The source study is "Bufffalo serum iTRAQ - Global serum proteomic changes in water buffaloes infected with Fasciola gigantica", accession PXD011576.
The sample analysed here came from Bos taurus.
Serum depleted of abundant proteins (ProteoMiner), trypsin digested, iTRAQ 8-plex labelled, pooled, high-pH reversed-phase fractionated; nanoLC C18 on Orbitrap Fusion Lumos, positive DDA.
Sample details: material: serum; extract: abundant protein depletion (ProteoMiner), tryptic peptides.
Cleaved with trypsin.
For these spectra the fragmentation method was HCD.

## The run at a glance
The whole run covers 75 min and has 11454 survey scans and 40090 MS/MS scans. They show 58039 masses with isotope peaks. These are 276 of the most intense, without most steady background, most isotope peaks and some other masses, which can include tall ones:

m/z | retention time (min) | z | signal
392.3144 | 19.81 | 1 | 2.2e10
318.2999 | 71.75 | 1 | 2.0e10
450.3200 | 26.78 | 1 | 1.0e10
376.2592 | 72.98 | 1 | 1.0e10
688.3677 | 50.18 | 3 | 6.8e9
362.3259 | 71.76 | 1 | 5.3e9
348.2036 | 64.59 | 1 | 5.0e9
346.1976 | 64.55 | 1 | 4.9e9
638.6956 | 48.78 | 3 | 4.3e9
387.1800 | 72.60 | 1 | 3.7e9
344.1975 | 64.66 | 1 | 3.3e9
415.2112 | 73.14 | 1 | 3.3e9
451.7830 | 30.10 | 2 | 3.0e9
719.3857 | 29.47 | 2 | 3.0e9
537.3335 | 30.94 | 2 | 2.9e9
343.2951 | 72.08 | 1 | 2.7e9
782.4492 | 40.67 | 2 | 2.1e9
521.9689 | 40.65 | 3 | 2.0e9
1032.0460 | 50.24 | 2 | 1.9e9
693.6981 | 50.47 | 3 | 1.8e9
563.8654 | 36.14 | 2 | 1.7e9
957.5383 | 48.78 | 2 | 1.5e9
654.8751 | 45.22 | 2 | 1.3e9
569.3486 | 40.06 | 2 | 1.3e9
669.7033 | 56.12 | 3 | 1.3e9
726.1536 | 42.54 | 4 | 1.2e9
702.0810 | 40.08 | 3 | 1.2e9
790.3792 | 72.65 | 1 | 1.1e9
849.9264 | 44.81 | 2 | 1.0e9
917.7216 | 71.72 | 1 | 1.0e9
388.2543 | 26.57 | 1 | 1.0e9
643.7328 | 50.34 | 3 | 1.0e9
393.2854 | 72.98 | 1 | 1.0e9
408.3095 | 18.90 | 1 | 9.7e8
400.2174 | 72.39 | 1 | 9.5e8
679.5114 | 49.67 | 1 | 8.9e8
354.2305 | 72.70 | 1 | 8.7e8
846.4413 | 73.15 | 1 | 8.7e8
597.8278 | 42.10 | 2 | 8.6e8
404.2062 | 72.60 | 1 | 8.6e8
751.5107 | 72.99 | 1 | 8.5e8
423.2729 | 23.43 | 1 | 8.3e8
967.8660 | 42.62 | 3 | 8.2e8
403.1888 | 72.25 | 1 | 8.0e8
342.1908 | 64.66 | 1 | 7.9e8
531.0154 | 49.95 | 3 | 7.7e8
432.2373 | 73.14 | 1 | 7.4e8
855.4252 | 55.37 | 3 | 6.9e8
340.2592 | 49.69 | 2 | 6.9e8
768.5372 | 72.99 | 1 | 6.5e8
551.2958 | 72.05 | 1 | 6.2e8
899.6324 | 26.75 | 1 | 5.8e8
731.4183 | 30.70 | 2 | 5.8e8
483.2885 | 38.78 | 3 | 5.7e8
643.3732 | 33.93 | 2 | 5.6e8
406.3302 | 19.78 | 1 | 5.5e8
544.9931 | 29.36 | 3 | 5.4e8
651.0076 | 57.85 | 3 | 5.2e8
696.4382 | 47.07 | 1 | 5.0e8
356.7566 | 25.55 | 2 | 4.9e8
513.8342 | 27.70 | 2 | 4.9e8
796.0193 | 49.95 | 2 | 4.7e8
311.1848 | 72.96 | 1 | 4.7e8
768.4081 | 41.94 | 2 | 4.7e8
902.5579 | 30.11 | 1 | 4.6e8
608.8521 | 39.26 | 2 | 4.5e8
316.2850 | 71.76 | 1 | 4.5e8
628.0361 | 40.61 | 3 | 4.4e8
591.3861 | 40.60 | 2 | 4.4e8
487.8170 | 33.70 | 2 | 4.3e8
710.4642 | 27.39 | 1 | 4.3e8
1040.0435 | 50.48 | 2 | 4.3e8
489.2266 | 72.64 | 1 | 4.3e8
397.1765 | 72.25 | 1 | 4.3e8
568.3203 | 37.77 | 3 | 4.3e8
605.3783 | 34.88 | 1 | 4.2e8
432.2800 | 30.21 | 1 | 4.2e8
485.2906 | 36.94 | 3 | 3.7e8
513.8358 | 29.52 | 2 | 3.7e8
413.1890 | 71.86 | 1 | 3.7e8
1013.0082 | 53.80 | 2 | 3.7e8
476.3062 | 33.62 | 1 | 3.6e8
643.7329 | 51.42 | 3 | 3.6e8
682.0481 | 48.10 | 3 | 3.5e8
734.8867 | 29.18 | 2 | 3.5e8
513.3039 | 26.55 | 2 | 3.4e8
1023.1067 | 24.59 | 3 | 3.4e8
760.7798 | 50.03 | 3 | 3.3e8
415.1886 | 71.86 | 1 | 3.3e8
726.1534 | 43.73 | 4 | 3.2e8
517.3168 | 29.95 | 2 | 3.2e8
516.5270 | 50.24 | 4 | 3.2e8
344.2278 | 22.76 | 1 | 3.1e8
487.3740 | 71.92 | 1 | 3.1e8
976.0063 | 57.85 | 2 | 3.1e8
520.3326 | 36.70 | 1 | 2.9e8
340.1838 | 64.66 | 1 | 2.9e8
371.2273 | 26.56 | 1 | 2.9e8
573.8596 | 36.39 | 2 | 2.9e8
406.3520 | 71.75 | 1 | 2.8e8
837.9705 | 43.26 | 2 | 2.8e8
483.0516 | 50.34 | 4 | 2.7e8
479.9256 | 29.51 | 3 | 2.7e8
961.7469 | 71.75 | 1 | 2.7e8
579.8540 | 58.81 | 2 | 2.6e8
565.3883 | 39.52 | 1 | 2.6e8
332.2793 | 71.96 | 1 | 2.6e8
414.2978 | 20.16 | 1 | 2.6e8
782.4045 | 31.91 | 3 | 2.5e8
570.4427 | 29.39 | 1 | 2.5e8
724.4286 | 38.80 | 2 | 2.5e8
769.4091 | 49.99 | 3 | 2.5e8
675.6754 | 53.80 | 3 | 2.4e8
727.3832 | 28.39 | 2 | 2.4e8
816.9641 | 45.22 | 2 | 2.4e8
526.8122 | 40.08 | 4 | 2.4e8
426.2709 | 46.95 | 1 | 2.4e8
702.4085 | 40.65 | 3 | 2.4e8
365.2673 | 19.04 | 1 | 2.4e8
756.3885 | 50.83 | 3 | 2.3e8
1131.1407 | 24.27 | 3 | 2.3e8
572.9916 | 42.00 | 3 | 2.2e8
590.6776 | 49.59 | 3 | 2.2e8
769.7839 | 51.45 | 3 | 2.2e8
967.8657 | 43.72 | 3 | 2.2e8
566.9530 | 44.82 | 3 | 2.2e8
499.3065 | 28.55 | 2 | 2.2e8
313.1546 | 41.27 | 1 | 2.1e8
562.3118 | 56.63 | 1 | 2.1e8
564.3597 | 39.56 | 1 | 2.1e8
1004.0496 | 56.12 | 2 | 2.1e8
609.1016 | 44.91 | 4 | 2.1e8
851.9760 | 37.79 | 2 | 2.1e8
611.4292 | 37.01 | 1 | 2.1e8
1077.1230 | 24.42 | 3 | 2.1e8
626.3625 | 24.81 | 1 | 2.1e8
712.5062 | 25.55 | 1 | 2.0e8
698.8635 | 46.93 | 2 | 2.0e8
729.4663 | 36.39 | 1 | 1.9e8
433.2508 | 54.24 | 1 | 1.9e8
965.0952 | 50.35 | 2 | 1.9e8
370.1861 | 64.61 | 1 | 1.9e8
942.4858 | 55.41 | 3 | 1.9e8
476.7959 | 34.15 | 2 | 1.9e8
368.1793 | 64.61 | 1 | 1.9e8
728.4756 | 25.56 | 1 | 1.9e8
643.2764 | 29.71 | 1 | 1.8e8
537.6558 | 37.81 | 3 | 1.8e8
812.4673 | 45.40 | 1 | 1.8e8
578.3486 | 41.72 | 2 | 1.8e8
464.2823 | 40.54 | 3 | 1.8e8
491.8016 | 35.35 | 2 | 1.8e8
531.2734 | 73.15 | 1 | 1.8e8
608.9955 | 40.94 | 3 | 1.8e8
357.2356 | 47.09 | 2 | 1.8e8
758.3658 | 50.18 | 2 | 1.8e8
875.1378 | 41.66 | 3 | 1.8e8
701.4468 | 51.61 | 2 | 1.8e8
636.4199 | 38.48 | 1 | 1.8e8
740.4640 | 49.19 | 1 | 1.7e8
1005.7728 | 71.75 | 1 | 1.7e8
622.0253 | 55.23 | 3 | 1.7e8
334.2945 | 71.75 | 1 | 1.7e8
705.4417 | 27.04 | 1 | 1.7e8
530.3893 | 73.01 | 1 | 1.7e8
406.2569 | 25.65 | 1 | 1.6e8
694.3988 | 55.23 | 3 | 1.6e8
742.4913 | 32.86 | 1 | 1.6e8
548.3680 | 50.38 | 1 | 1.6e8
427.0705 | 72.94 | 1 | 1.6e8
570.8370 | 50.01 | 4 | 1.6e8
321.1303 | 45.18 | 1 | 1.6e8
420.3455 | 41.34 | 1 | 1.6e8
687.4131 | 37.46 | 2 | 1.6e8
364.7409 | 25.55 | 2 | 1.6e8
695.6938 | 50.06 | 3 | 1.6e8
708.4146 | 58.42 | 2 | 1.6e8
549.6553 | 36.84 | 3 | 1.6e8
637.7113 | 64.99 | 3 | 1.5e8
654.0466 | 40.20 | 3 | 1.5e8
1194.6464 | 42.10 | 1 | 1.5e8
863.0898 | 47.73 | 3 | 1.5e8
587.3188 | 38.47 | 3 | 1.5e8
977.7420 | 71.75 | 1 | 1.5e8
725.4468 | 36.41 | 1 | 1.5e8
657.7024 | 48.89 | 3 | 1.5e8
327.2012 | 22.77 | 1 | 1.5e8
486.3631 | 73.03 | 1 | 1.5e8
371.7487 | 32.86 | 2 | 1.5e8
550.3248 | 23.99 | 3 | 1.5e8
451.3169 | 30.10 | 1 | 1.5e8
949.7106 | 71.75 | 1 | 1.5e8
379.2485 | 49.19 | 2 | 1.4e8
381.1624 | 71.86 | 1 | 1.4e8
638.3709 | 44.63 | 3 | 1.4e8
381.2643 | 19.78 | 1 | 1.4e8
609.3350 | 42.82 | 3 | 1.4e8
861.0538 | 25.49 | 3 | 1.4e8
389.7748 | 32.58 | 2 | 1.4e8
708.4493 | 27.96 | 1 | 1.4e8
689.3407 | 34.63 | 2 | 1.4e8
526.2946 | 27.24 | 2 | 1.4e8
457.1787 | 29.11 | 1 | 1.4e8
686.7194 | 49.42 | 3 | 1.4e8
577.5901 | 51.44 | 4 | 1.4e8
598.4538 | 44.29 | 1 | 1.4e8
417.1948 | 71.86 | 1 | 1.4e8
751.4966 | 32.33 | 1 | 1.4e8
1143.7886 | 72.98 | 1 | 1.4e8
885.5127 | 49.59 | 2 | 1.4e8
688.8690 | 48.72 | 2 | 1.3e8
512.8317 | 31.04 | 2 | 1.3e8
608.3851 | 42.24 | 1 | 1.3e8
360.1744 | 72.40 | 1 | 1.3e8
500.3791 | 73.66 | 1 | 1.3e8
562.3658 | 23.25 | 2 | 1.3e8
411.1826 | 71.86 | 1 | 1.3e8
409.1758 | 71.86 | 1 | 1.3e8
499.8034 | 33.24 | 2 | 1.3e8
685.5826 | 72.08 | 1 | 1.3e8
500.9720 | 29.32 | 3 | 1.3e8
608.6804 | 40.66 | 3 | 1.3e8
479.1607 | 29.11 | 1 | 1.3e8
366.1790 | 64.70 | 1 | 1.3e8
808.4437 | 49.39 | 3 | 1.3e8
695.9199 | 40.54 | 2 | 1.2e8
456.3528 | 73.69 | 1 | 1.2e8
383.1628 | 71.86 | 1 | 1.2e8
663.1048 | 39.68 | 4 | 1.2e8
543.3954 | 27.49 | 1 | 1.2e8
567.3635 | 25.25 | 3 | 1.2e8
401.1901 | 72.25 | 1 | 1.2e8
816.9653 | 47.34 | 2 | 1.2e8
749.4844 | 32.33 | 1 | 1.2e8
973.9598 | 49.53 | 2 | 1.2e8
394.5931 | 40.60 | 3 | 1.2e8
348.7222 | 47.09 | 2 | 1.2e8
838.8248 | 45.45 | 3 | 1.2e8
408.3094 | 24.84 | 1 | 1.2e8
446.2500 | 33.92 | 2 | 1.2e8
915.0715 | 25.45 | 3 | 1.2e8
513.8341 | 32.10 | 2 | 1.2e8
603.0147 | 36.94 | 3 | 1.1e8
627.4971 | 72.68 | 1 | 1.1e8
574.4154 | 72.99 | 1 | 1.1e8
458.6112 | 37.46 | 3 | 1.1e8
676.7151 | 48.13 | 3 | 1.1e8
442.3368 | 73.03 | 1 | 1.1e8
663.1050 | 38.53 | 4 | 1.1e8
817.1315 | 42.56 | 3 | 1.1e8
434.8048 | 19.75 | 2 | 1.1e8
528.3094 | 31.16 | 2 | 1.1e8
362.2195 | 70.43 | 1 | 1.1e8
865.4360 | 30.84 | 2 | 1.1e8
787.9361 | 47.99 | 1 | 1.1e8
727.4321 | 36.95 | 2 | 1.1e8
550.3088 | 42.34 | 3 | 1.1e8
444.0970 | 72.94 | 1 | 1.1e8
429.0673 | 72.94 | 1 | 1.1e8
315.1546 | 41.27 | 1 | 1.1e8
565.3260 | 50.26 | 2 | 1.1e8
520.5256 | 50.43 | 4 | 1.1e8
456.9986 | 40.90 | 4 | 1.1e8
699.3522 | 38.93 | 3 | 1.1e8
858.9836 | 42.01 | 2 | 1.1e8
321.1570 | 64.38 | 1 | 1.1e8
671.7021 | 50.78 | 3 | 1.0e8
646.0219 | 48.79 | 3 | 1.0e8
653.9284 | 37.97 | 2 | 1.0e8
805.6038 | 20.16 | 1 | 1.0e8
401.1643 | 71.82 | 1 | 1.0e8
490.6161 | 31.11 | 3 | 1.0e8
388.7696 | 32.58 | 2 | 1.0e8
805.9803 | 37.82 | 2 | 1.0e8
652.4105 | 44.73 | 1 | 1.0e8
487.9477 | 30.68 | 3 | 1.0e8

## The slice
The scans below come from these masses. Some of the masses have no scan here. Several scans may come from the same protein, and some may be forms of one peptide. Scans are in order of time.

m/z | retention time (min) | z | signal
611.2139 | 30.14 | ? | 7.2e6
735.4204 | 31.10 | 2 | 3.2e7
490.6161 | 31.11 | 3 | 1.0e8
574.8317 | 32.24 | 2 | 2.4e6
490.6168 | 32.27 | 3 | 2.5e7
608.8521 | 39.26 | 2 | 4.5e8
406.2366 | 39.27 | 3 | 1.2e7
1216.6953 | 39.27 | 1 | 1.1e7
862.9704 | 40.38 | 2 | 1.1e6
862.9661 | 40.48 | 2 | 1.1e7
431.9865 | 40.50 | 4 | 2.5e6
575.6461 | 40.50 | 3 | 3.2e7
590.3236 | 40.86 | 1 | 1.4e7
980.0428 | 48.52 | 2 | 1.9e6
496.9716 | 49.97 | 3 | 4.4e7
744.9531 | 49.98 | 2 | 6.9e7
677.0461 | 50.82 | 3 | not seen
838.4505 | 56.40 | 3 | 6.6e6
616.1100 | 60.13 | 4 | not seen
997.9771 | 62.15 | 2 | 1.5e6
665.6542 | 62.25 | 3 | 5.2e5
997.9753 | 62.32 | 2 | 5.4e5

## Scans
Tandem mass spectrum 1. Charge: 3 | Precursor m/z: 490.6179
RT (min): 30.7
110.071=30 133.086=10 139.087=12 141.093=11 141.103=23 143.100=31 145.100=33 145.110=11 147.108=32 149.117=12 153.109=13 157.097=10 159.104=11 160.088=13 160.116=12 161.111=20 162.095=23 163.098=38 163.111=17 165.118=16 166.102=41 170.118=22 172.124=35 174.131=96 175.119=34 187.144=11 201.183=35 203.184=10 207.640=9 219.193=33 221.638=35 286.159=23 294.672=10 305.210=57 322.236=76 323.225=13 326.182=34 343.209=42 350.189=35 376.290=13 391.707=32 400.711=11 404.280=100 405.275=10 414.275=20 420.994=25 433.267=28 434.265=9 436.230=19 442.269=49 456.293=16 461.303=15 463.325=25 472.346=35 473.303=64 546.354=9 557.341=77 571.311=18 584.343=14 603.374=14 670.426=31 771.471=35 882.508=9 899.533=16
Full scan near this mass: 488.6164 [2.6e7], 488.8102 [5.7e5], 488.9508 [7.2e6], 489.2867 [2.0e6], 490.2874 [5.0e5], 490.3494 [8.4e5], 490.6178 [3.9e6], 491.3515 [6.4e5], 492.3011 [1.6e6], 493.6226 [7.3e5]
First choice: [iTRAQ8plex]-HQ[Deamidated]QTITIPAR (prob. 99%)
Fragment matches: 110.07: H immonium | 175.12: y1 | 221.64: b1 2+ | 286.16: b2 2+ | 305.21: intact tag | 326.18: y3-NH3 | 343.21: y3 | 350.19: b3 2+ | 391.71: b4-H2O 2+ | 400.71: b4 2+ | 414.28: a1 | 442.27: b1 | 456.29: y4 | 557.34: y5 | 571.31: b2 | 670.43: y6 | 771.47: y7 | 882.51: y8-NH3 | 899.53: y8

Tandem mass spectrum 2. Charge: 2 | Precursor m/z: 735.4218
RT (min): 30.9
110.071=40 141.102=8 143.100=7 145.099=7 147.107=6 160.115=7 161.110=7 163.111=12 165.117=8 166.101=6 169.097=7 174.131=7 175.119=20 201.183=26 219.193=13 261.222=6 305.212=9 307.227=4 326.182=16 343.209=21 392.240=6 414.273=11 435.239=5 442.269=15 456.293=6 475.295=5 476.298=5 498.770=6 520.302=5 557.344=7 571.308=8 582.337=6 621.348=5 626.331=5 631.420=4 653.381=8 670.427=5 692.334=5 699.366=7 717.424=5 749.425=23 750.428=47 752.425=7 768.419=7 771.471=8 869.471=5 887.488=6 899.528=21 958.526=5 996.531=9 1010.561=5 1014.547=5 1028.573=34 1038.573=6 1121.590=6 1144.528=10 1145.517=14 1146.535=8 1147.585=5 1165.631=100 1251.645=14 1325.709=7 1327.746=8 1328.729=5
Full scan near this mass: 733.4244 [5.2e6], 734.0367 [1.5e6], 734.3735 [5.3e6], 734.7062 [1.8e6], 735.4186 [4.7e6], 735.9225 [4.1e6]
Same neutral mass as scan 1, at another charge and at about the same time. The peaks in common include scan 1's b2, y1, y3, y4, y5, y6, y7 and y8.
First choice: [iTRAQ8plex]-HQ[Deamidated]QTITIPAR (prob. 99%)
Fragment matches: 110.07: H immonium | 175.12: y1 | 305.21: intact tag | 326.18: y3-NH3 | 343.21: y3 | 414.27: a1 | 442.27: b1 | 456.29: y4 | 498.77: b6-H2O 2+ | 557.34: y5 | 571.31: b2 | 670.43: y6 | 699.37: b3 | 771.47: y7 | 899.53: y8 | 996.53: b6-H2O | 1010.56: y9-H2O | 1014.55: b6 | 1028.57: y9

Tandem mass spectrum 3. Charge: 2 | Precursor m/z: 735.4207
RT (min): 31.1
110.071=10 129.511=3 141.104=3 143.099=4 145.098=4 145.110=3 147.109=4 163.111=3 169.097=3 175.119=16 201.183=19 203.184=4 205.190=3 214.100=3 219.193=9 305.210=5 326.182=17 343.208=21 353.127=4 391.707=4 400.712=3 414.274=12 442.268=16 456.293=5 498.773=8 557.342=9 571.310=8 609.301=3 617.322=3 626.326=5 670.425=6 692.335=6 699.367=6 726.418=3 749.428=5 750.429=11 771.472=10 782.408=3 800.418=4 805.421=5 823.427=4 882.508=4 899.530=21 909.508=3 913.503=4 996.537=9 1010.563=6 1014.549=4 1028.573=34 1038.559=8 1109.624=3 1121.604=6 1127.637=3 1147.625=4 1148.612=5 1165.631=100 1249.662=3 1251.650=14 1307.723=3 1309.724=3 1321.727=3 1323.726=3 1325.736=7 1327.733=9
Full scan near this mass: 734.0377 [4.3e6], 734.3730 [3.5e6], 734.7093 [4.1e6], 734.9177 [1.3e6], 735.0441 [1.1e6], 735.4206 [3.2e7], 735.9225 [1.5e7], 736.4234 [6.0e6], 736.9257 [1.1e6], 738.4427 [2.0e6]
Same precursor as scan 2 and at about the same time. The peaks in common include that scan's y1, y3, y4, y5, y6, y7, y8 and y9.
First choice: [iTRAQ8plex]-HQ[Deamidated]QTITIPAR (prob. 99%)
Fragment matches: 110.07: H immonium | 141.10: internal-PA-CO | 169.10: internal-PA | 175.12: y1 | 305.21: intact tag | 326.18: y3-NH3 | 343.21: y3 | 414.27: a1 | 442.27: b1 | 456.29: y4 | 498.77: b6-H2O 2+ | 557.34: y5 | 571.31: b2 | 670.43: y6 | 699.37: b3 | 726.42: precursor-H2O 2+ | 771.47: y7 | 782.41: b4-H2O | 800.42: b4 | 882.51: y8-NH3 | 899.53: y8 | 913.50: b5 | 996.54: b6-H2O | 1010.56: y9-H2O | 1014.55: b6 | 1028.57: y9 | 1109.62: b7-H2O | 1127.64: b7

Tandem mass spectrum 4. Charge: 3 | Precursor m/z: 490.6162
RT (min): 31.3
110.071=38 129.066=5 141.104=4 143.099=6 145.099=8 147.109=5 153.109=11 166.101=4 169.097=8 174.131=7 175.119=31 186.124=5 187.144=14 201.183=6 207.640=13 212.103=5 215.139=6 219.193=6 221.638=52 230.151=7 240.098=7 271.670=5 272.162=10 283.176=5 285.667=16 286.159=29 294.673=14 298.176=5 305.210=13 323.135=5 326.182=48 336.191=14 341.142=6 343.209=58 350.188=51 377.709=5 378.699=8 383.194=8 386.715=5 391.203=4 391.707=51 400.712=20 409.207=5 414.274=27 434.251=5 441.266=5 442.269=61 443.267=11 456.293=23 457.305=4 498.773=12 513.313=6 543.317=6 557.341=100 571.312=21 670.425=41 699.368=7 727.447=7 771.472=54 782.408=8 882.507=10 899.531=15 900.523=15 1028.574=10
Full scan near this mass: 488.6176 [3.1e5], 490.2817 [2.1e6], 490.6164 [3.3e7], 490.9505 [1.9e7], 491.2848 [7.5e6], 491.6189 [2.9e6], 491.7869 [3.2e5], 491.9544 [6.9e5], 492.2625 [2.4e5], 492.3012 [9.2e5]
The same neutral mass as scan 3, in a different charge state and at about the same time. Shared peaks include scan 3's y1, y3, y4, y5, y6, y7, y8 and y9.
First choice: [iTRAQ8plex]-HQ[Deamidated]QTITIPAR (prob. 98%)
Fragment matches: 110.07: H immonium | 141.10: internal-PA-CO | 169.10: internal-PA | 175.12: y1 | 187.14: internal-TI-CO | 215.14: internal-TI | 221.64: b1 2+ | 286.16: b2 2+ | 326.18: y3-NH3 | 343.21: y3 | 350.19: b3 2+ | 391.71: b4-H2O 2+ | 400.71: b4 2+ | 414.27: a1 | 441.27: y8-H2O 2+ | 442.27: b1 | 456.29: y4 | 498.77: b6-H2O 2+ | 543.32: a2 | 557.34: y5 | 571.31: b2 | 670.43: y6 | 699.37: b3 | 771.47: y7 | 782.41: b4-H2O | 882.51: y8-NH3 | 899.53: y8 | 1028.57: y9

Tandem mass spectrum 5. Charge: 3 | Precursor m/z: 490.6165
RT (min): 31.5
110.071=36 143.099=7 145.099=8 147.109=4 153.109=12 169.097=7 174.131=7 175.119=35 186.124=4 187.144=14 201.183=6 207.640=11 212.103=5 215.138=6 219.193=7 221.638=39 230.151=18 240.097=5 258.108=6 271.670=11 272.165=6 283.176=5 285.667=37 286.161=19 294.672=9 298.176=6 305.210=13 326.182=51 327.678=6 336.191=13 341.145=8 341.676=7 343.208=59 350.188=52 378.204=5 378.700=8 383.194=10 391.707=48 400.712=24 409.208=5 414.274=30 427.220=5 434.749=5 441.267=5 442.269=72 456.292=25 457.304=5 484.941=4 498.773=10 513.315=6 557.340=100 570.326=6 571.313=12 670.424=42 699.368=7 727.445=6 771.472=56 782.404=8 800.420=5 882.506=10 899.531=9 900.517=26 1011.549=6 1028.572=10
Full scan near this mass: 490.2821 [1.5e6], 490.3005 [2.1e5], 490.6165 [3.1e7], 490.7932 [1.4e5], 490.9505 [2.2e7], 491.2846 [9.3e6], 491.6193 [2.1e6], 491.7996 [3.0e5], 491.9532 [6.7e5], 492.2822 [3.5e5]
Same neutral mass as scan 3, at another charge and at about the same time. Shared peaks include that scan's y1, y3, y4, y5, y6, y7, y8 and y9.
First choice: [iTRAQ8plex]-HQ[Deamidated]QTITIPAR (prob. 55%); else [iTRAQ8plex]-HQQ[Deamidated]TITIPAR (prob. 45%)
Too few site-determining ions to place the modification firmly.
Fragment matches (best match): 110.07: H immonium | 169.10: internal-PA | 175.12: y1 | 187.14: internal-TI-CO | 215.14: internal-TI | 221.64: b1 2+ | 258.11: internal-Q[Deamidated]Q | 286.16: b2 2+ | 305.21: intact tag | 326.18: y3-NH3 | 341.68: b3-NH3 2+ | 343.21: y3 | 350.19: b3 2+ | 391.71: b4-H2O 2+ | 400.71: b4 2+ | 414.27: a1 | 441.27: y8-H2O 2+ | 442.27: b1 | 456.29: y4 | 484.94: precursor-NH3 3+ | 498.77: b6-H2O 2+ | 557.34: y5 | 571.31: b2 | 670.42: y6 | 699.37: b3 | 771.47: y7 | 782.40: b4-H2O | 800.42: b4 | 882.51: y8-NH3 | 899.53: y8 | 1011.55: y9-NH3 | 1028.57: y9

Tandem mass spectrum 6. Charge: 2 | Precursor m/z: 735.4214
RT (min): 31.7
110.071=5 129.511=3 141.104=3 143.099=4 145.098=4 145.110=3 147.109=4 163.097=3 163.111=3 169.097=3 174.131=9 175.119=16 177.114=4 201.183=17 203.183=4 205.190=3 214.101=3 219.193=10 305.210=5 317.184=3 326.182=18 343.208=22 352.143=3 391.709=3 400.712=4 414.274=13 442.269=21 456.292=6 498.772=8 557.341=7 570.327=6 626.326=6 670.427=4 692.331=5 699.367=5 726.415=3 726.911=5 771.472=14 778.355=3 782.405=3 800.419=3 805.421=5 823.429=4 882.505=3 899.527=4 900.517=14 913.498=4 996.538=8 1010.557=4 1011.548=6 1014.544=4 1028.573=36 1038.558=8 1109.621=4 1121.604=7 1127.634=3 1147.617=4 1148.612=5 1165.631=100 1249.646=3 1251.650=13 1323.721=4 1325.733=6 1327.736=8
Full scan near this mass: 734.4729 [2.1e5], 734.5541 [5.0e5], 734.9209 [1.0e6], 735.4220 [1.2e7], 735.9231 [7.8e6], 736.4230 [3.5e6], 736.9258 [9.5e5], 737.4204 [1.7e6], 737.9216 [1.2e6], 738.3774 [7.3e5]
Same precursor as scan 2. A modification may sit on another residue here, which would move the fragments between the two sites. Recurring here: that scan's b6, y1, y3, y4, y5, y6, y7 and y9.
First choice: [iTRAQ8plex]-HQQ[Deamidated]TITIPAR (prob. 98%)
Fragment matches: 110.07: H immonium | 141.10: internal-PA-CO | 169.10: internal-PA | 175.12: y1 | 305.21: intact tag | 326.18: y3-NH3 | 343.21: y3 | 414.27: a1 | 442.27: b1 | 456.29: y4 | 498.77: b6-H2O 2+ | 557.34: y5 | 570.33: b2 | 670.43: y6 | 699.37: b3 | 726.42: precursor-H2O 2+ | 726.91: precursor-NH3 2+ | 771.47: y7 | 782.41: b4-H2O | 800.42: b4 | 882.51: y8-H2O | 900.52: y8 | 913.50: b5 | 996.54: b6-H2O | 1010.56: y9-H2O | 1011.55: y9-NH3 | 1014.54: b6 | 1028.57: y9 | 1109.62: b7-H2O | 1127.63: b7

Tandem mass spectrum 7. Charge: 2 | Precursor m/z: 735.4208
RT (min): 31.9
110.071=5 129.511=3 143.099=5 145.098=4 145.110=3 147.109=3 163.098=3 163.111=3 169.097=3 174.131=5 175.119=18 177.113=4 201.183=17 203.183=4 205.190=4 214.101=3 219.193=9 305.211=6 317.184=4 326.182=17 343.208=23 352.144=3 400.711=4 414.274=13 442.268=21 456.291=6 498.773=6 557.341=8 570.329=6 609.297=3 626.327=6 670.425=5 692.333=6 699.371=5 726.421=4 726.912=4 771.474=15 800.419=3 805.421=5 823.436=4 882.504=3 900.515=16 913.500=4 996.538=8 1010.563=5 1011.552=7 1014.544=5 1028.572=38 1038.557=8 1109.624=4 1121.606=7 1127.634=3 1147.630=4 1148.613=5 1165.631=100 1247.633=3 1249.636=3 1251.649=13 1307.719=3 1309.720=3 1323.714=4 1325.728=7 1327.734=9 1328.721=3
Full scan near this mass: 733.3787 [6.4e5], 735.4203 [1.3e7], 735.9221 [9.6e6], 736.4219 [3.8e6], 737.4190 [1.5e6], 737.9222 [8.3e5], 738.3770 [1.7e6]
Same precursor as scan 3. A modification may sit on another residue here, which would move the fragments between the two sites. The peaks in common include that scan's b7, y1, y3, y4, y5, y6, y7 and y9.
First choice: [iTRAQ8plex]-HQQ[Deamidated]TITIPAR (prob. 99%)
Fragment matches: 110.07: H immonium | 169.10: internal-PA | 175.12: y1 | 305.21: intact tag | 326.18: y3-NH3 | 343.21: y3 | 414.27: a1 | 442.27: b1 | 456.29: y4 | 498.77: b6-H2O 2+ | 557.34: y5 | 570.33: b2 | 670.43: y6 | 699.37: b3 | 726.42: precursor-H2O 2+ | 726.91: precursor-NH3 2+ | 771.47: y7 | 800.42: b4 | 882.50: y8-H2O | 900.52: y8 | 913.50: b5 | 996.54: b6-H2O | 1010.56: y9-H2O | 1011.55: y9-NH3 | 1014.54: b6 | 1028.57: y9 | 1109.62: b7-H2O | 1127.63: b7

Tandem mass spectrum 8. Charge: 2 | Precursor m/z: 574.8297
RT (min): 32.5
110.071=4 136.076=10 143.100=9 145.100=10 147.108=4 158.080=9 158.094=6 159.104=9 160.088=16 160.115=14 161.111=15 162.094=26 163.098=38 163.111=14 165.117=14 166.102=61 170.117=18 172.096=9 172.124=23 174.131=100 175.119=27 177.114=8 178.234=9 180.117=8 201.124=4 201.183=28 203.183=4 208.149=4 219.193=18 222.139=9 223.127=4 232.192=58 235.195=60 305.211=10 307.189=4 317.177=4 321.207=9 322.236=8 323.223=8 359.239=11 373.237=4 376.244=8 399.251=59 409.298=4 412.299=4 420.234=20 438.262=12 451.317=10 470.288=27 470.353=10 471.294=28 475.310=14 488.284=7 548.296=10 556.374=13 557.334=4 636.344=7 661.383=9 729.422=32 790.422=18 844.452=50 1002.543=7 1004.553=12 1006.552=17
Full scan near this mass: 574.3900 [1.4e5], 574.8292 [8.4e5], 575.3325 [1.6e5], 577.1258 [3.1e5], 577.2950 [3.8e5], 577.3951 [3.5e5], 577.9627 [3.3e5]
First choice: [iTRAQ8plex]-DGALELAR (prob. 90%)
Fragment matches: 158.09: y1-NH3 | 175.12: y1 | 305.21: intact tag | 359.24: y3 | 420.23: b1 | 488.28: y4 | 548.30: b3 | 661.38: b4 | 729.42: y7 | 790.42: b5

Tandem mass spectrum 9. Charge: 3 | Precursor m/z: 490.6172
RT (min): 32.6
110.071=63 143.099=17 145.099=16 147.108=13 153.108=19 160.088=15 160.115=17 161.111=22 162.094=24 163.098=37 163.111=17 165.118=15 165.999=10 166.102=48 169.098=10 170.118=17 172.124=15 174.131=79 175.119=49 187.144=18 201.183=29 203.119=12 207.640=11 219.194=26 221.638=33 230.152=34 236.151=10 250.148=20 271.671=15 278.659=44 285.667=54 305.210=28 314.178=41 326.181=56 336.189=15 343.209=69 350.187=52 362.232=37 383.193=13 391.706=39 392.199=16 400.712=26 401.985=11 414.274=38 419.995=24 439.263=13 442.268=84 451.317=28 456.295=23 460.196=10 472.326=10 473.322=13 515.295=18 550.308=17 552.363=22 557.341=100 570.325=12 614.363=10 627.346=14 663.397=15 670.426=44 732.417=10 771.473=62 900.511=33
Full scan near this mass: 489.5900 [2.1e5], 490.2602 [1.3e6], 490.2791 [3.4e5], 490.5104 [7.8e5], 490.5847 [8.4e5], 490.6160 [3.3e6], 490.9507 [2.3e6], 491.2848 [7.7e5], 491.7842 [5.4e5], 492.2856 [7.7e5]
The same neutral mass as scan 2, in a different charge state, but 2 min later. A modification may sit on another residue here, which would move the fragments between the two sites. The peaks in common include that scan's b1, y1, y3, y4, y5, y6 and y7.
First choice: [iTRAQ8plex]-HQQ[Deamidated]TITIPAR (prob. 99%)
Fragment matches: 110.07: H immonium | 169.10: internal-PA | 175.12: y1 | 221.64: b1 2+ | 285.67: b2 2+ | 305.21: intact tag | 326.18: y3-NH3 | 343.21: y3 | 350.19: b3 2+ | 391.71: b4-H2O 2+ | 392.20: b4-NH3 2+ | 400.71: b4 2+ | 414.27: a1 | 439.26: y4-NH3 | 442.27: b1 | 456.30: y4 | 557.34: y5 | 570.33: b2 | 670.43: y6 | 771.47: y7 | 900.51: y8

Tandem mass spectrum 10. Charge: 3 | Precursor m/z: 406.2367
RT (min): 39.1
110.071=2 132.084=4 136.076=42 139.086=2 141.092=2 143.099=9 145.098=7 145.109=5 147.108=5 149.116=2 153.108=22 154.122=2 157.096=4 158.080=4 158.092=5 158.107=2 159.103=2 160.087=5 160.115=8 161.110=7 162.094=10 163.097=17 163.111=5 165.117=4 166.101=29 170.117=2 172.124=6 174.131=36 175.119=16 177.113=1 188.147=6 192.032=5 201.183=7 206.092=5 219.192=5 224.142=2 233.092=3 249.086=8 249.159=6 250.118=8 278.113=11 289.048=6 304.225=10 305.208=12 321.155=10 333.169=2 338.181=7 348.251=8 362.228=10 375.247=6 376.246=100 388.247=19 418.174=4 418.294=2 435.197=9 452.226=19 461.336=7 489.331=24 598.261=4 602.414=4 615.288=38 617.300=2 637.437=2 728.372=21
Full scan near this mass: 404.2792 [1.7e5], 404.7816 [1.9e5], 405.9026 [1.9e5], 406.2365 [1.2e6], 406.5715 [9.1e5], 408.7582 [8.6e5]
First choice: [iTRAQ8plex]-AILYNYR (prob. 99%)
Fragment matches: 136.08: Y immonium | 158.09: y1-NH3 | 175.12: y1 | 250.12: internal-YN-CO | 278.11: internal-YN | 321.16: y2-NH3 | 338.18: y2 | 348.25: a1 | 376.25: b1 | 435.20: y3-NH3 | 452.23: y3 | 461.34: a2 | 489.33: b2 | 598.26: y4-NH3 | 602.41: b3 | 615.29: y4 | 728.37: y5

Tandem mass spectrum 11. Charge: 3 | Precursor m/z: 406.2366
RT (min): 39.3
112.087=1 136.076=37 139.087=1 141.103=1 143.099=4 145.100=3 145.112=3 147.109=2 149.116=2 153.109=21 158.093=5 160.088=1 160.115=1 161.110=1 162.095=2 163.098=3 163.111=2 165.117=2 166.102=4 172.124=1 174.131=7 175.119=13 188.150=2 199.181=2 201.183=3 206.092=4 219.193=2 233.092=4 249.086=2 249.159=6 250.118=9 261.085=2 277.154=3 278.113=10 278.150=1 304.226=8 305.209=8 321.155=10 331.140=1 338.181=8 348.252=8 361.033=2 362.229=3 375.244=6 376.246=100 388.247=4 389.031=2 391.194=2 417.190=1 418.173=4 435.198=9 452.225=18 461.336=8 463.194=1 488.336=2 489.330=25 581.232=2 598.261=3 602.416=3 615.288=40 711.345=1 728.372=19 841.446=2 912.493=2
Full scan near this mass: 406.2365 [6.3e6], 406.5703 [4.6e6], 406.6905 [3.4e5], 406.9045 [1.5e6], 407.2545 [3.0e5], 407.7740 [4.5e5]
Same precursor as scan 10 and at about the same time. The peaks in common include that scan's b1, b2, b3, y1, y2, y3, y4 and y5.
First choice: [iTRAQ8plex]-AILYNYR (prob. 99%)
Fragment matches: 112.09: R-NH3 immonium | 136.08: Y immonium | 158.09: y1-NH3 | 175.12: y1 | 249.16: internal-LY-CO | 250.12: internal-YN-CO | 277.15: internal-LY | 278.11: internal-YN | 305.21: intact tag | 321.16: y2-NH3 | 338.18: y2 | 348.25: a1 | 376.25: b1 | 391.19: internal-LYN | 435.20: y3-NH3 | 452.23: y3 | 461.34: a2 | 489.33: b2 | 598.26: y4-NH3 | 602.42: b3 | 615.29: y4 | 711.35: y5-NH3 | 728.37: y5 | 841.45: y6

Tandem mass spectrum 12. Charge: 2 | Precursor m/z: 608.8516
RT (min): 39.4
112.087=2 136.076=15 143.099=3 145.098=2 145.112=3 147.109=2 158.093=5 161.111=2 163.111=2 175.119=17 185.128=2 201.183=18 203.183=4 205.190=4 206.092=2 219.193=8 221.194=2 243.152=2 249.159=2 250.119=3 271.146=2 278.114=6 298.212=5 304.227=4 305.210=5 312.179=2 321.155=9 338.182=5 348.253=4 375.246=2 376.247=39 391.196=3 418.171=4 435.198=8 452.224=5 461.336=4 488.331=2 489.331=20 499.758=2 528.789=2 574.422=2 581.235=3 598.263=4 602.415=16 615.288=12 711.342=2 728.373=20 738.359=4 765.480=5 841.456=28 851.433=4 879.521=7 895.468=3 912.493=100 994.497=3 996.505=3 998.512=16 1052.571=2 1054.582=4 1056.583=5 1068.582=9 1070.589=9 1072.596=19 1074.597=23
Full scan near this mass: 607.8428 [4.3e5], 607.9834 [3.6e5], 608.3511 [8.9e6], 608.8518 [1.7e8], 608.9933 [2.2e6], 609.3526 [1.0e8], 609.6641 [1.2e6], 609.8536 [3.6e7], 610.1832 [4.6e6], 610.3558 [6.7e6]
The same neutral mass as scan 10, in a different charge state and at about the same time. The peaks in common include scan 10's b1, b2, b3, y1, y2, y3, y4 and y5.
First choice: [iTRAQ8plex]-AILYNYR (prob. 99%)
Fragment matches: 112.09: R-NH3 immonium | 136.08: Y immonium | 158.09: y1-NH3 | 175.12: y1 | 250.12: internal-YN-CO | 278.11: internal-YN | 305.21: intact tag | 321.16: y2-NH3 | 338.18: y2 | 348.25: a1 | 376.25: b1 | 391.20: internal-LYN | 435.20: y3-NH3 | 452.22: y3 | 461.34: a2 | 489.33: b2 | 574.42: a3 | 598.26: y4-NH3 | 602.42: b3 | 615.29: y4 | 711.34: y5-NH3 | 728.37: y5 | 765.48: b4 | 841.46: y6 | 879.52: b5

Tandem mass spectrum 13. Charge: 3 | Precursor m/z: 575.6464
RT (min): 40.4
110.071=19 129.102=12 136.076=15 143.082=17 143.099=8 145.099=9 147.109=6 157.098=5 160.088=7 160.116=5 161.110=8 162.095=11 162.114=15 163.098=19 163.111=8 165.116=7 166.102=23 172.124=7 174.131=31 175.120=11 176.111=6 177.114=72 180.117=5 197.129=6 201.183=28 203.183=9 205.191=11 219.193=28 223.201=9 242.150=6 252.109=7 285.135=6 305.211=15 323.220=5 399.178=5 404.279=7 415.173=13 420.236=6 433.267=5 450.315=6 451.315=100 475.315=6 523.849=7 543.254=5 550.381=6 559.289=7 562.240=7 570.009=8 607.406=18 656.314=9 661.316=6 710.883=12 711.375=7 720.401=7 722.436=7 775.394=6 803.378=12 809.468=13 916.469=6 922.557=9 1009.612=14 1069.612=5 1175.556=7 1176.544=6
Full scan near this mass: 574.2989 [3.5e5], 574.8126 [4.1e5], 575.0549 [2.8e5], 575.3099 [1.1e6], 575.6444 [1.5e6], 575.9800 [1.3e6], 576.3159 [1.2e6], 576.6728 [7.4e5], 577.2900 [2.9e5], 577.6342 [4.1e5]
First choice: AAVYNHFISDGVK[iTRAQ8plex] (prob. 99%)
Fragment matches: 110.07: H immonium | 136.08: Y immonium | 143.08: b2 | 242.15: b3 | 305.21: intact tag | 399.18: internal-NHF | 415.17: internal-YNH | 451.32: y1 | 550.38: y2 | 562.24: internal-YNHF | 607.41: y3 | 656.31: b6 | 722.44: y4 | 775.39: a7 | 803.38: b7 | 809.47: y5 | 916.47: b8 | 922.56: y6 | 1069.61: y7 | 1175.56: b11

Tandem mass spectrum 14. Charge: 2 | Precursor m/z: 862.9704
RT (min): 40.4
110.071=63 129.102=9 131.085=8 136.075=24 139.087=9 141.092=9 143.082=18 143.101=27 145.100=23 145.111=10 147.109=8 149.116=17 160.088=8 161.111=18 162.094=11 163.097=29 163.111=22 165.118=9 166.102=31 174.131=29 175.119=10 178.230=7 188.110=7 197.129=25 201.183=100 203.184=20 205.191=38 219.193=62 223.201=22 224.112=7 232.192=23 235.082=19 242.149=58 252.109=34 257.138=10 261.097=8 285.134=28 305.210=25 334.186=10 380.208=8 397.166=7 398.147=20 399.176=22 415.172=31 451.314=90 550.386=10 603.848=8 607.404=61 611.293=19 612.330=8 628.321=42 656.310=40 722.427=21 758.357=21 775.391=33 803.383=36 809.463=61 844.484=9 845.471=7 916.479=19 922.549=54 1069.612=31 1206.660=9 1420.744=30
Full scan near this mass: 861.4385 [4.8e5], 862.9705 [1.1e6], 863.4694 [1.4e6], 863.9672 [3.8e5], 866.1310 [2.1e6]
The same neutral mass as scan 13, at another charge and at about the same time. Recurring here: scan 13's b8, y1, y2, y3, y4, y5, y6 and y7.
First choice: AAVYNHFISDGVK[iTRAQ8plex] (prob. 99%)
Fragment matches: 110.07: H immonium | 136.08: Y immonium | 143.08: b2 | 242.15: b3 | 305.21: intact tag | 399.18: internal-NHF | 415.17: internal-YNH | 451.31: y1 | 550.39: y2 | 603.85: y8 2+ | 607.40: y3 | 628.32: a6 | 656.31: b6 | 722.43: y4 | 803.38: b7 | 809.46: y5 | 916.48: b8 | 922.55: y6 | 1069.61: y7 | 1206.66: y8

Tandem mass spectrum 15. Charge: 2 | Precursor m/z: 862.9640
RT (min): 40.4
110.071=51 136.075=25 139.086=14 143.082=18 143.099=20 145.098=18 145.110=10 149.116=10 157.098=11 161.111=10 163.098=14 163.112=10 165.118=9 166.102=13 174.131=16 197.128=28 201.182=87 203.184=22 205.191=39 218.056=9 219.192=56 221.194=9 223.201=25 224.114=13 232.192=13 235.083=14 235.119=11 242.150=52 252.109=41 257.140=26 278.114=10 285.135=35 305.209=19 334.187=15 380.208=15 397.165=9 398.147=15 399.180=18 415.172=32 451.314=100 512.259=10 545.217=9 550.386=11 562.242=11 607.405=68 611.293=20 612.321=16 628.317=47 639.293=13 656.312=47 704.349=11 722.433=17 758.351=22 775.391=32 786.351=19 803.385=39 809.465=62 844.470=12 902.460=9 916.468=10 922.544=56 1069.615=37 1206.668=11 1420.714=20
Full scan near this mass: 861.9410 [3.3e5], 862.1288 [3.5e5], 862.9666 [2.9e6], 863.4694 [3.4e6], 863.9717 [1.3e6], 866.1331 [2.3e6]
Same neutral mass as scan 13, at another charge and at about the same time. Recurring here: that scan's b8, y1, y2, y3, y4, y5, y6 and y7.
First choice: AAVYNHFISDGVK[iTRAQ8plex] (prob. 99%)
Fragment matches: 110.07: H immonium | 136.08: Y immonium | 143.08: b2 | 157.10: internal-GV | 224.11: internal-NH-CO | 242.15: b3 | 252.11: internal-NH | 257.14: internal-HF-CO | 278.11: internal-YN | 285.14: internal-HF | 305.21: intact tag | 415.17: internal-YNH | 451.31: y1 | 512.26: internal-NHFI | 550.39: y2 | 562.24: internal-YNHF | 607.41: y3 | 628.32: a6 | 639.29: b6-NH3 | 656.31: b6 | 722.43: y4 | 775.39: a7 | 786.35: b7-NH3 | 803.39: b7 | 809.47: y5 | 916.47: b8 | 922.54: y6 | 1069.62: y7 | 1206.67: y8

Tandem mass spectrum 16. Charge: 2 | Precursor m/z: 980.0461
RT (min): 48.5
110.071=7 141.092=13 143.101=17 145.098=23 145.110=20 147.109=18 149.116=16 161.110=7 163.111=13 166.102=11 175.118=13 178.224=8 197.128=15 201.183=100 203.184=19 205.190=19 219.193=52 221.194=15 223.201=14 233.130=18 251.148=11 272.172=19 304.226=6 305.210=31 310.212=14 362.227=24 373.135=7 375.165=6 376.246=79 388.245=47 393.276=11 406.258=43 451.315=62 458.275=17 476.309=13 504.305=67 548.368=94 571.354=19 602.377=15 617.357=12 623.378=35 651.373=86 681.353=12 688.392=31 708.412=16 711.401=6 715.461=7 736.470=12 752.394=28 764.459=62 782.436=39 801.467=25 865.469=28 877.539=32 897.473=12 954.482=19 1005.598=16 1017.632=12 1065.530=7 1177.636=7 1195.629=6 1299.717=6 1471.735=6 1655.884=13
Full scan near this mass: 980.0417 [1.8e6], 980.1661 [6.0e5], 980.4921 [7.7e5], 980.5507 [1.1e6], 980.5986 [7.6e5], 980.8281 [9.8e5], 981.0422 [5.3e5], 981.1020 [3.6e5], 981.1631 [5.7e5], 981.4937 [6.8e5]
First choice: [+304.2054]-AQFILQGDAC[+58.0055]VK[+304.2054] (prob. 90%)
Fragment matches: 305.21: intact tag | 376.25: b1 | 451.32: y1 | 476.31: a2 | 504.31: b2 | 623.38: a3 | 651.37: b3 | 711.40: y3 | 764.46: b4 | 782.44: y4 | 877.54: b5 | 897.47: y5 | 954.48: y6 | 1005.60: b6 | 1065.53: y7-NH3 | 1177.64: b8 | 1195.63: y8
Probably mixed in: [iTRAQ8plex]-TM[Oxidation]QALPYNTQGNSNNYLHLSVPR, charge 3, m/z 980.16; its peaks: 175.12: y1 | 272.17: y2 | 571.35: y5 | 681.35: b3 | 708.41: y6 | 865.47: b5

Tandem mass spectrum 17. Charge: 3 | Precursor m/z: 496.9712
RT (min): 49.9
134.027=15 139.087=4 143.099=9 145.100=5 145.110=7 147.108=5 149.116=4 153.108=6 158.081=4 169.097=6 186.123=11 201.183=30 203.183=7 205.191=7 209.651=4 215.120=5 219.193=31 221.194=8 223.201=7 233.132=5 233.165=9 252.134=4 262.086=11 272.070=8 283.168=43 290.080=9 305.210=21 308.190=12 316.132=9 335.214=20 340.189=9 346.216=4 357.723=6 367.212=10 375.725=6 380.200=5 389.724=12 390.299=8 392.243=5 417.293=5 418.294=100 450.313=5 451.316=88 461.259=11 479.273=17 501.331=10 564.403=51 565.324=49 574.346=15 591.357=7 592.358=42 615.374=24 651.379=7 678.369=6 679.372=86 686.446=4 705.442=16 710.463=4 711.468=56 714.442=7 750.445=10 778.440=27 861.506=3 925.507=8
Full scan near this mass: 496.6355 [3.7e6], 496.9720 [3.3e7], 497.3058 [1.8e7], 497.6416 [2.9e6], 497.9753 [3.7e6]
First choice: [iTRAQ8plex]-LM[Oxidation]NVFLK[iTRAQ8plex] (prob. 99%)
Fragment matches: 262.09: internal-M[Oxidation]N | 305.21: intact tag | 390.30: a1 | 418.29: b1 | 451.32: y1 | 501.33: b2-CH4SO | 564.40: y2 | 565.32: b2 | 615.37: b3-CH4SO | 651.38: a3 | 679.37: b3 | 711.47: y3 | 714.44: b4-CH4SO | 750.45: a4 | 778.44: b4 | 861.51: b5-CH4SO | 925.51: b5

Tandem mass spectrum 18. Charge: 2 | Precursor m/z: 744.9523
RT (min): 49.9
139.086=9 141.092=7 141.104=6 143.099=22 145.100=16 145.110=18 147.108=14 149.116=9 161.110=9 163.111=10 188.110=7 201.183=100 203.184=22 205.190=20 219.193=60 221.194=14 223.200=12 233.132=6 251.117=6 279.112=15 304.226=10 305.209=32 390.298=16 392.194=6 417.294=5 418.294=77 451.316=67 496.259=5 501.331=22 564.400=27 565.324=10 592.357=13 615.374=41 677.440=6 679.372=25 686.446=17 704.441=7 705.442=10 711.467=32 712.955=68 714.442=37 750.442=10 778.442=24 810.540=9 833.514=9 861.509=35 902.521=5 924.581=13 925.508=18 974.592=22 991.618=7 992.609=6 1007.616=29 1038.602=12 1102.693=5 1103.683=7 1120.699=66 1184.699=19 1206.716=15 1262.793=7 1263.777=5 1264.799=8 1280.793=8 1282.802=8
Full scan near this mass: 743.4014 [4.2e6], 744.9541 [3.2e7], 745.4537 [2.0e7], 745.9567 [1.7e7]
The same neutral mass as scan 17, at another charge and at about the same time. Shared peaks include scan 17's b1, b2, b3, b4, b5, y1, y2 and y3.
First choice: [iTRAQ8plex]-LM[Oxidation]NVFLK[iTRAQ8plex] (prob. 99%)
Fragment matches: 305.21: intact tag | 390.30: a1 | 418.29: b1 | 451.32: y1 | 501.33: b2-CH4SO | 564.40: y2 | 565.32: b2 | 615.37: b3-CH4SO | 679.37: b3 | 711.47: y3 | 712.96: precursor-CH4SO 2+ | 714.44: b4-CH4SO | 750.44: a4 | 778.44: b4 | 810.54: y4 | 861.51: b5-CH4SO | 924.58: y5 | 925.51: b5 | 974.59: b6-CH4SO | 1007.62: y6-CH4SO | 1038.60: b6

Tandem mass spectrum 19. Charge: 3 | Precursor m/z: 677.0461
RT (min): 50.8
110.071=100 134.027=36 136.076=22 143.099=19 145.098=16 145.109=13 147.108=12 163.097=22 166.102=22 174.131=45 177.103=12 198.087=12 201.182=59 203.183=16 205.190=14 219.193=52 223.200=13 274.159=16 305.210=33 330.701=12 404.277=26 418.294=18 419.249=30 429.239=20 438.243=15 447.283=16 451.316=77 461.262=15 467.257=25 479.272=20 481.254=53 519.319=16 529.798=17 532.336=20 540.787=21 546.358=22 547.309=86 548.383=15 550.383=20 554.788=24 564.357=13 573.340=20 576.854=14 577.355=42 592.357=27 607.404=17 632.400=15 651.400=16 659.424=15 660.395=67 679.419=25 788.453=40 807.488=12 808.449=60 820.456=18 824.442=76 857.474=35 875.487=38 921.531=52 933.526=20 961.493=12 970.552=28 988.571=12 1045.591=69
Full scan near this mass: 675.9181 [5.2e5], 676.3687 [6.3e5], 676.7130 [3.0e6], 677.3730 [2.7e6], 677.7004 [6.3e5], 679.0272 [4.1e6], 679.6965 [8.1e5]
First choice: [iTRAQ8plex]-VQFELHYQEVK[iTRAQ8plex] isolated at M+1 (prob. 90%)
Fragment matches: 110.07: H immonium | 136.08: Y immonium | 305.21: intact tag | 404.28: b1 | 451.32: y1 | 529.80: b6 2+ | 532.34: b2 | 550.38: y2 | 651.40: a3 | 807.49: y4 | 808.45: b4 | 921.53: b5 | 970.55: y5

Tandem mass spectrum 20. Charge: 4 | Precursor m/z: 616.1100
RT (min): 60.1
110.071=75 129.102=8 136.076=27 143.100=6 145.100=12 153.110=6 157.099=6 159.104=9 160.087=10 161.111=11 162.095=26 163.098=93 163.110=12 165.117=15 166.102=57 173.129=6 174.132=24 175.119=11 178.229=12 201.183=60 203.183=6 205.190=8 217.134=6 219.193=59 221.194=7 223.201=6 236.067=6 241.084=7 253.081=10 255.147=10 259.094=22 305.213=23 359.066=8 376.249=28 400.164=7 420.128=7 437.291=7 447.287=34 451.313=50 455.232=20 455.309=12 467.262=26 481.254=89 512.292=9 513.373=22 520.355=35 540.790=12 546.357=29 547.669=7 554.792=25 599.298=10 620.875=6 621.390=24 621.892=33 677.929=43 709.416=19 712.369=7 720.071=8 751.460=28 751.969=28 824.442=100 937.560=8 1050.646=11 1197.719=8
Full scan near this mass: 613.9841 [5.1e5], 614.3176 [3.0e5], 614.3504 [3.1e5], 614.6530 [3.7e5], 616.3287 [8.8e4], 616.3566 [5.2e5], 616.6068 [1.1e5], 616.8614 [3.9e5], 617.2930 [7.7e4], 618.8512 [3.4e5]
First choice: [iTRAQ8plex]-AAVYNHFISDGVK[iTRAQ8plex]K[iTRAQ8plex] (prob. 95%)
Fragment matches: 110.07: H immonium | 136.08: Y immonium | 305.21: intact tag | 376.25: b1 | 447.29: b2 | 451.31: y1 | 520.36: y4 2+ | 546.36: b3 | 621.39: y6 2+ | 621.89: y6 2+ M+1 | 677.93: y7 2+ | 709.42: b4 | 751.46: y8 2+ | 751.97: y8 2+ M+1

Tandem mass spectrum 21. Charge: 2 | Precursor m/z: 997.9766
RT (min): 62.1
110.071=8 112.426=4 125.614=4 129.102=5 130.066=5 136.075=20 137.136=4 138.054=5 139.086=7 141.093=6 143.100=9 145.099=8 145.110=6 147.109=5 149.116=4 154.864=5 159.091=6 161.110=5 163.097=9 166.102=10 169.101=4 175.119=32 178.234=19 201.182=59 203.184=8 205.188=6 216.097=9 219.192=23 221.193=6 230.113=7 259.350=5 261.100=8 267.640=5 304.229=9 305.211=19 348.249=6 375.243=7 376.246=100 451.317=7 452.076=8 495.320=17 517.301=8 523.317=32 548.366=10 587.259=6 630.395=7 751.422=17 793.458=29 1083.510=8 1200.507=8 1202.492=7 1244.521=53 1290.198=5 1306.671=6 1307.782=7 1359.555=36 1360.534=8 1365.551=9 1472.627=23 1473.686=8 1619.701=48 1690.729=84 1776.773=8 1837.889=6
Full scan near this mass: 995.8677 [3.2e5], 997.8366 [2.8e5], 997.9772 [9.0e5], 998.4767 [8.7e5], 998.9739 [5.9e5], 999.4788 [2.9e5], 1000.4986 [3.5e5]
First choice: [+304.2054]-AFLDC[+58.0055]C[+58.0055]EYITQLR (prob. 90%)
Fragment matches: 136.08: Y immonium | 175.12: y1 | 230.11: internal-TQ | 305.21: intact tag | 348.25: a1 | 376.25: b1 | 452.08: internal-C[+58.0055]C[+58.0055]E | 495.32: a2 | 517.30: y4 | 523.32: b2 | 630.40: y5 | 751.42: b4 | 793.46: y6 | 1083.51: y8 | 1202.49: b7 | 1244.52: y9 | 1359.56: y10 | 1365.55: b8 | 1472.63: y11 | 1619.70: y12 | 1690.73: b11-NH3

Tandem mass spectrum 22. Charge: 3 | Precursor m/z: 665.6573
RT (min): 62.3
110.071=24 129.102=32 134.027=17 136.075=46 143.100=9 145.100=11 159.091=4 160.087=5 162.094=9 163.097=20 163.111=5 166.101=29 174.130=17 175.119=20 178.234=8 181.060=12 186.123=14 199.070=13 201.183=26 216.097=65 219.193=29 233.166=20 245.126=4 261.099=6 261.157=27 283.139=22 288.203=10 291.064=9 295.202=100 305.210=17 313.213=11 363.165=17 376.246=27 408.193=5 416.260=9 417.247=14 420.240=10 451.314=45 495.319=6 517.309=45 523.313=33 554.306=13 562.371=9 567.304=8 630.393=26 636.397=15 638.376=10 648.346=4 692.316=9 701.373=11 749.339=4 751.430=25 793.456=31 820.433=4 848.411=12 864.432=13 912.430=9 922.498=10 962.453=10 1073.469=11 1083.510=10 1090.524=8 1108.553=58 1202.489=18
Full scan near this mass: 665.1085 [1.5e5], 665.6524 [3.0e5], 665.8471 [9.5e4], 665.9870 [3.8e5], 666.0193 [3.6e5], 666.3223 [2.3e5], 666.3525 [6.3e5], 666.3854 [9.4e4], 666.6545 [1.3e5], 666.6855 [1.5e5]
Same neutral mass as scan 21, at another charge and at about the same time. Recurring here: scan 21's b2, b4, b7, y1, y4, y5, y6 and y8.
First choice: [+304.2054]-AFLDC[+58.0055]C[+58.0055]EYITQLR (prob. 90%)
Fragment matches: 136.08: Y immonium | 175.12: y1 | 288.20: y2 | 305.21: intact tag | 376.25: b1 | 416.26: y3 | 495.32: a2 | 517.31: y4 | 523.31: b2 | 630.39: y5 | 636.40: b3 | 751.43: b4 | 793.46: y6 | 912.43: b5 | 922.50: y7 | 1073.47: b6 | 1083.51: y8 | 1202.49: b7

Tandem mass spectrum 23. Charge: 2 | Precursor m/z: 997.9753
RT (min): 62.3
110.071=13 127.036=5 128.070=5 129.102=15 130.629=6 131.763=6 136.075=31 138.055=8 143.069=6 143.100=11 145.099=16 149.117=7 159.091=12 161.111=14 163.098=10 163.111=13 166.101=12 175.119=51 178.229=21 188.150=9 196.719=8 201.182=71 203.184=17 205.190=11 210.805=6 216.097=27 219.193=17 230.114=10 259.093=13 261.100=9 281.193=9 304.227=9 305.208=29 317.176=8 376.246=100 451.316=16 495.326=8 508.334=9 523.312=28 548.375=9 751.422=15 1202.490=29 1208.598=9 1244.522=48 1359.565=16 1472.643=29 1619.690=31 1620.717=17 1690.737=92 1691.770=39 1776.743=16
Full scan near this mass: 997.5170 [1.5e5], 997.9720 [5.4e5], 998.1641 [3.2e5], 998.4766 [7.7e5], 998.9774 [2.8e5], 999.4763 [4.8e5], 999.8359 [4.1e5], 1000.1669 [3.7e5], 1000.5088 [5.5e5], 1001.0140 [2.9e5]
Same precursor as scan 21 and at about the same time. Recurring here: that scan's b2, b4, b7, y1, y9, y10, y11 and y12.
First choice: [+304.2054]-AFLDC[+58.0055]C[+58.0055]EYITQLR (prob. 90%)
Fragment matches: 136.08: Y immonium | 175.12: y1 | 305.21: intact tag | 376.25: b1 | 495.33: a2 | 523.31: b2 | 751.42: b4 | 1202.49: b7 | 1244.52: y9 | 1359.57: y10 | 1472.64: y11 | 1619.69: y12 | 1690.74: b11-NH3

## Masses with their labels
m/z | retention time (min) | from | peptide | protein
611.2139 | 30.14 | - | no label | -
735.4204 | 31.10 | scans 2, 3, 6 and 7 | [iTRAQ8plex]-HQQ[Deamidated]TITIPAR | C3
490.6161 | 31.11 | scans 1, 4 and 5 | [iTRAQ8plex]-HQ[Deamidated]QTITIPAR | C3
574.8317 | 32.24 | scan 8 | [iTRAQ8plex]-DGALELAR | C3
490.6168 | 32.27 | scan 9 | [iTRAQ8plex]-HQQ[Deamidated]TITIPAR | C3
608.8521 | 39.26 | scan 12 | [iTRAQ8plex]-AILYNYR | C3
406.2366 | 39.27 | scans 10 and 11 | [iTRAQ8plex]-AILYNYR | C3
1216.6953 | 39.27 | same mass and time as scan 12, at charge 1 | [iTRAQ8plex]-AILYNYR | C3
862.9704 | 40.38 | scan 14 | AAVYNHFISDGVK[iTRAQ8plex] | C3
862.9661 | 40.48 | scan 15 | AAVYNHFISDGVK[iTRAQ8plex] | C3
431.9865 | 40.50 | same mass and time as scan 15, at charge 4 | AAVYNHFISDGVK[iTRAQ8plex] | C3
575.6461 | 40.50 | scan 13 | AAVYNHFISDGVK[iTRAQ8plex] | C3
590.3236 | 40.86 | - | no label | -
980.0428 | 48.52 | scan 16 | [+304.2054]-AQFILQGDAC[+58.0055]VK[+304.2054] | C3
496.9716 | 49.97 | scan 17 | [iTRAQ8plex]-LM[Oxidation]NVFLK[iTRAQ8plex] | C3
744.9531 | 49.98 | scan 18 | [iTRAQ8plex]-LM[Oxidation]NVFLK[iTRAQ8plex] | C3
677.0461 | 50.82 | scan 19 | [iTRAQ8plex]-VQFELHYQEVK[iTRAQ8plex] isolated at M+1 | ITIH2
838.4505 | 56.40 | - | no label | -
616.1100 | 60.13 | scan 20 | [iTRAQ8plex]-AAVYNHFISDGVK[iTRAQ8plex]K[iTRAQ8plex] | C3
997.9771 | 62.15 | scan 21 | [+304.2054]-AFLDC[+58.0055]C[+58.0055]EYITQLR | C3
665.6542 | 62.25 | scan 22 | [+304.2054]-AFLDC[+58.0055]C[+58.0055]EYITQLR | C3
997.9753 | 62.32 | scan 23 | [+304.2054]-AFLDC[+58.0055]C[+58.0055]EYITQLR | C3

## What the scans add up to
- Scans 1, 2, 3, 4, 5, 6, 7, 8, 9, 10, 11, 12, 13, 14, 15, 16, 17, 18, 20, 21, 22 and 23: 8 peptides of Complement C3 (C3, Q2UVX4, Bos taurus). These scans cover residues 709-733, 739-746, 789-795, 848-854, 881-890 and 913-926 of its 1661 residues.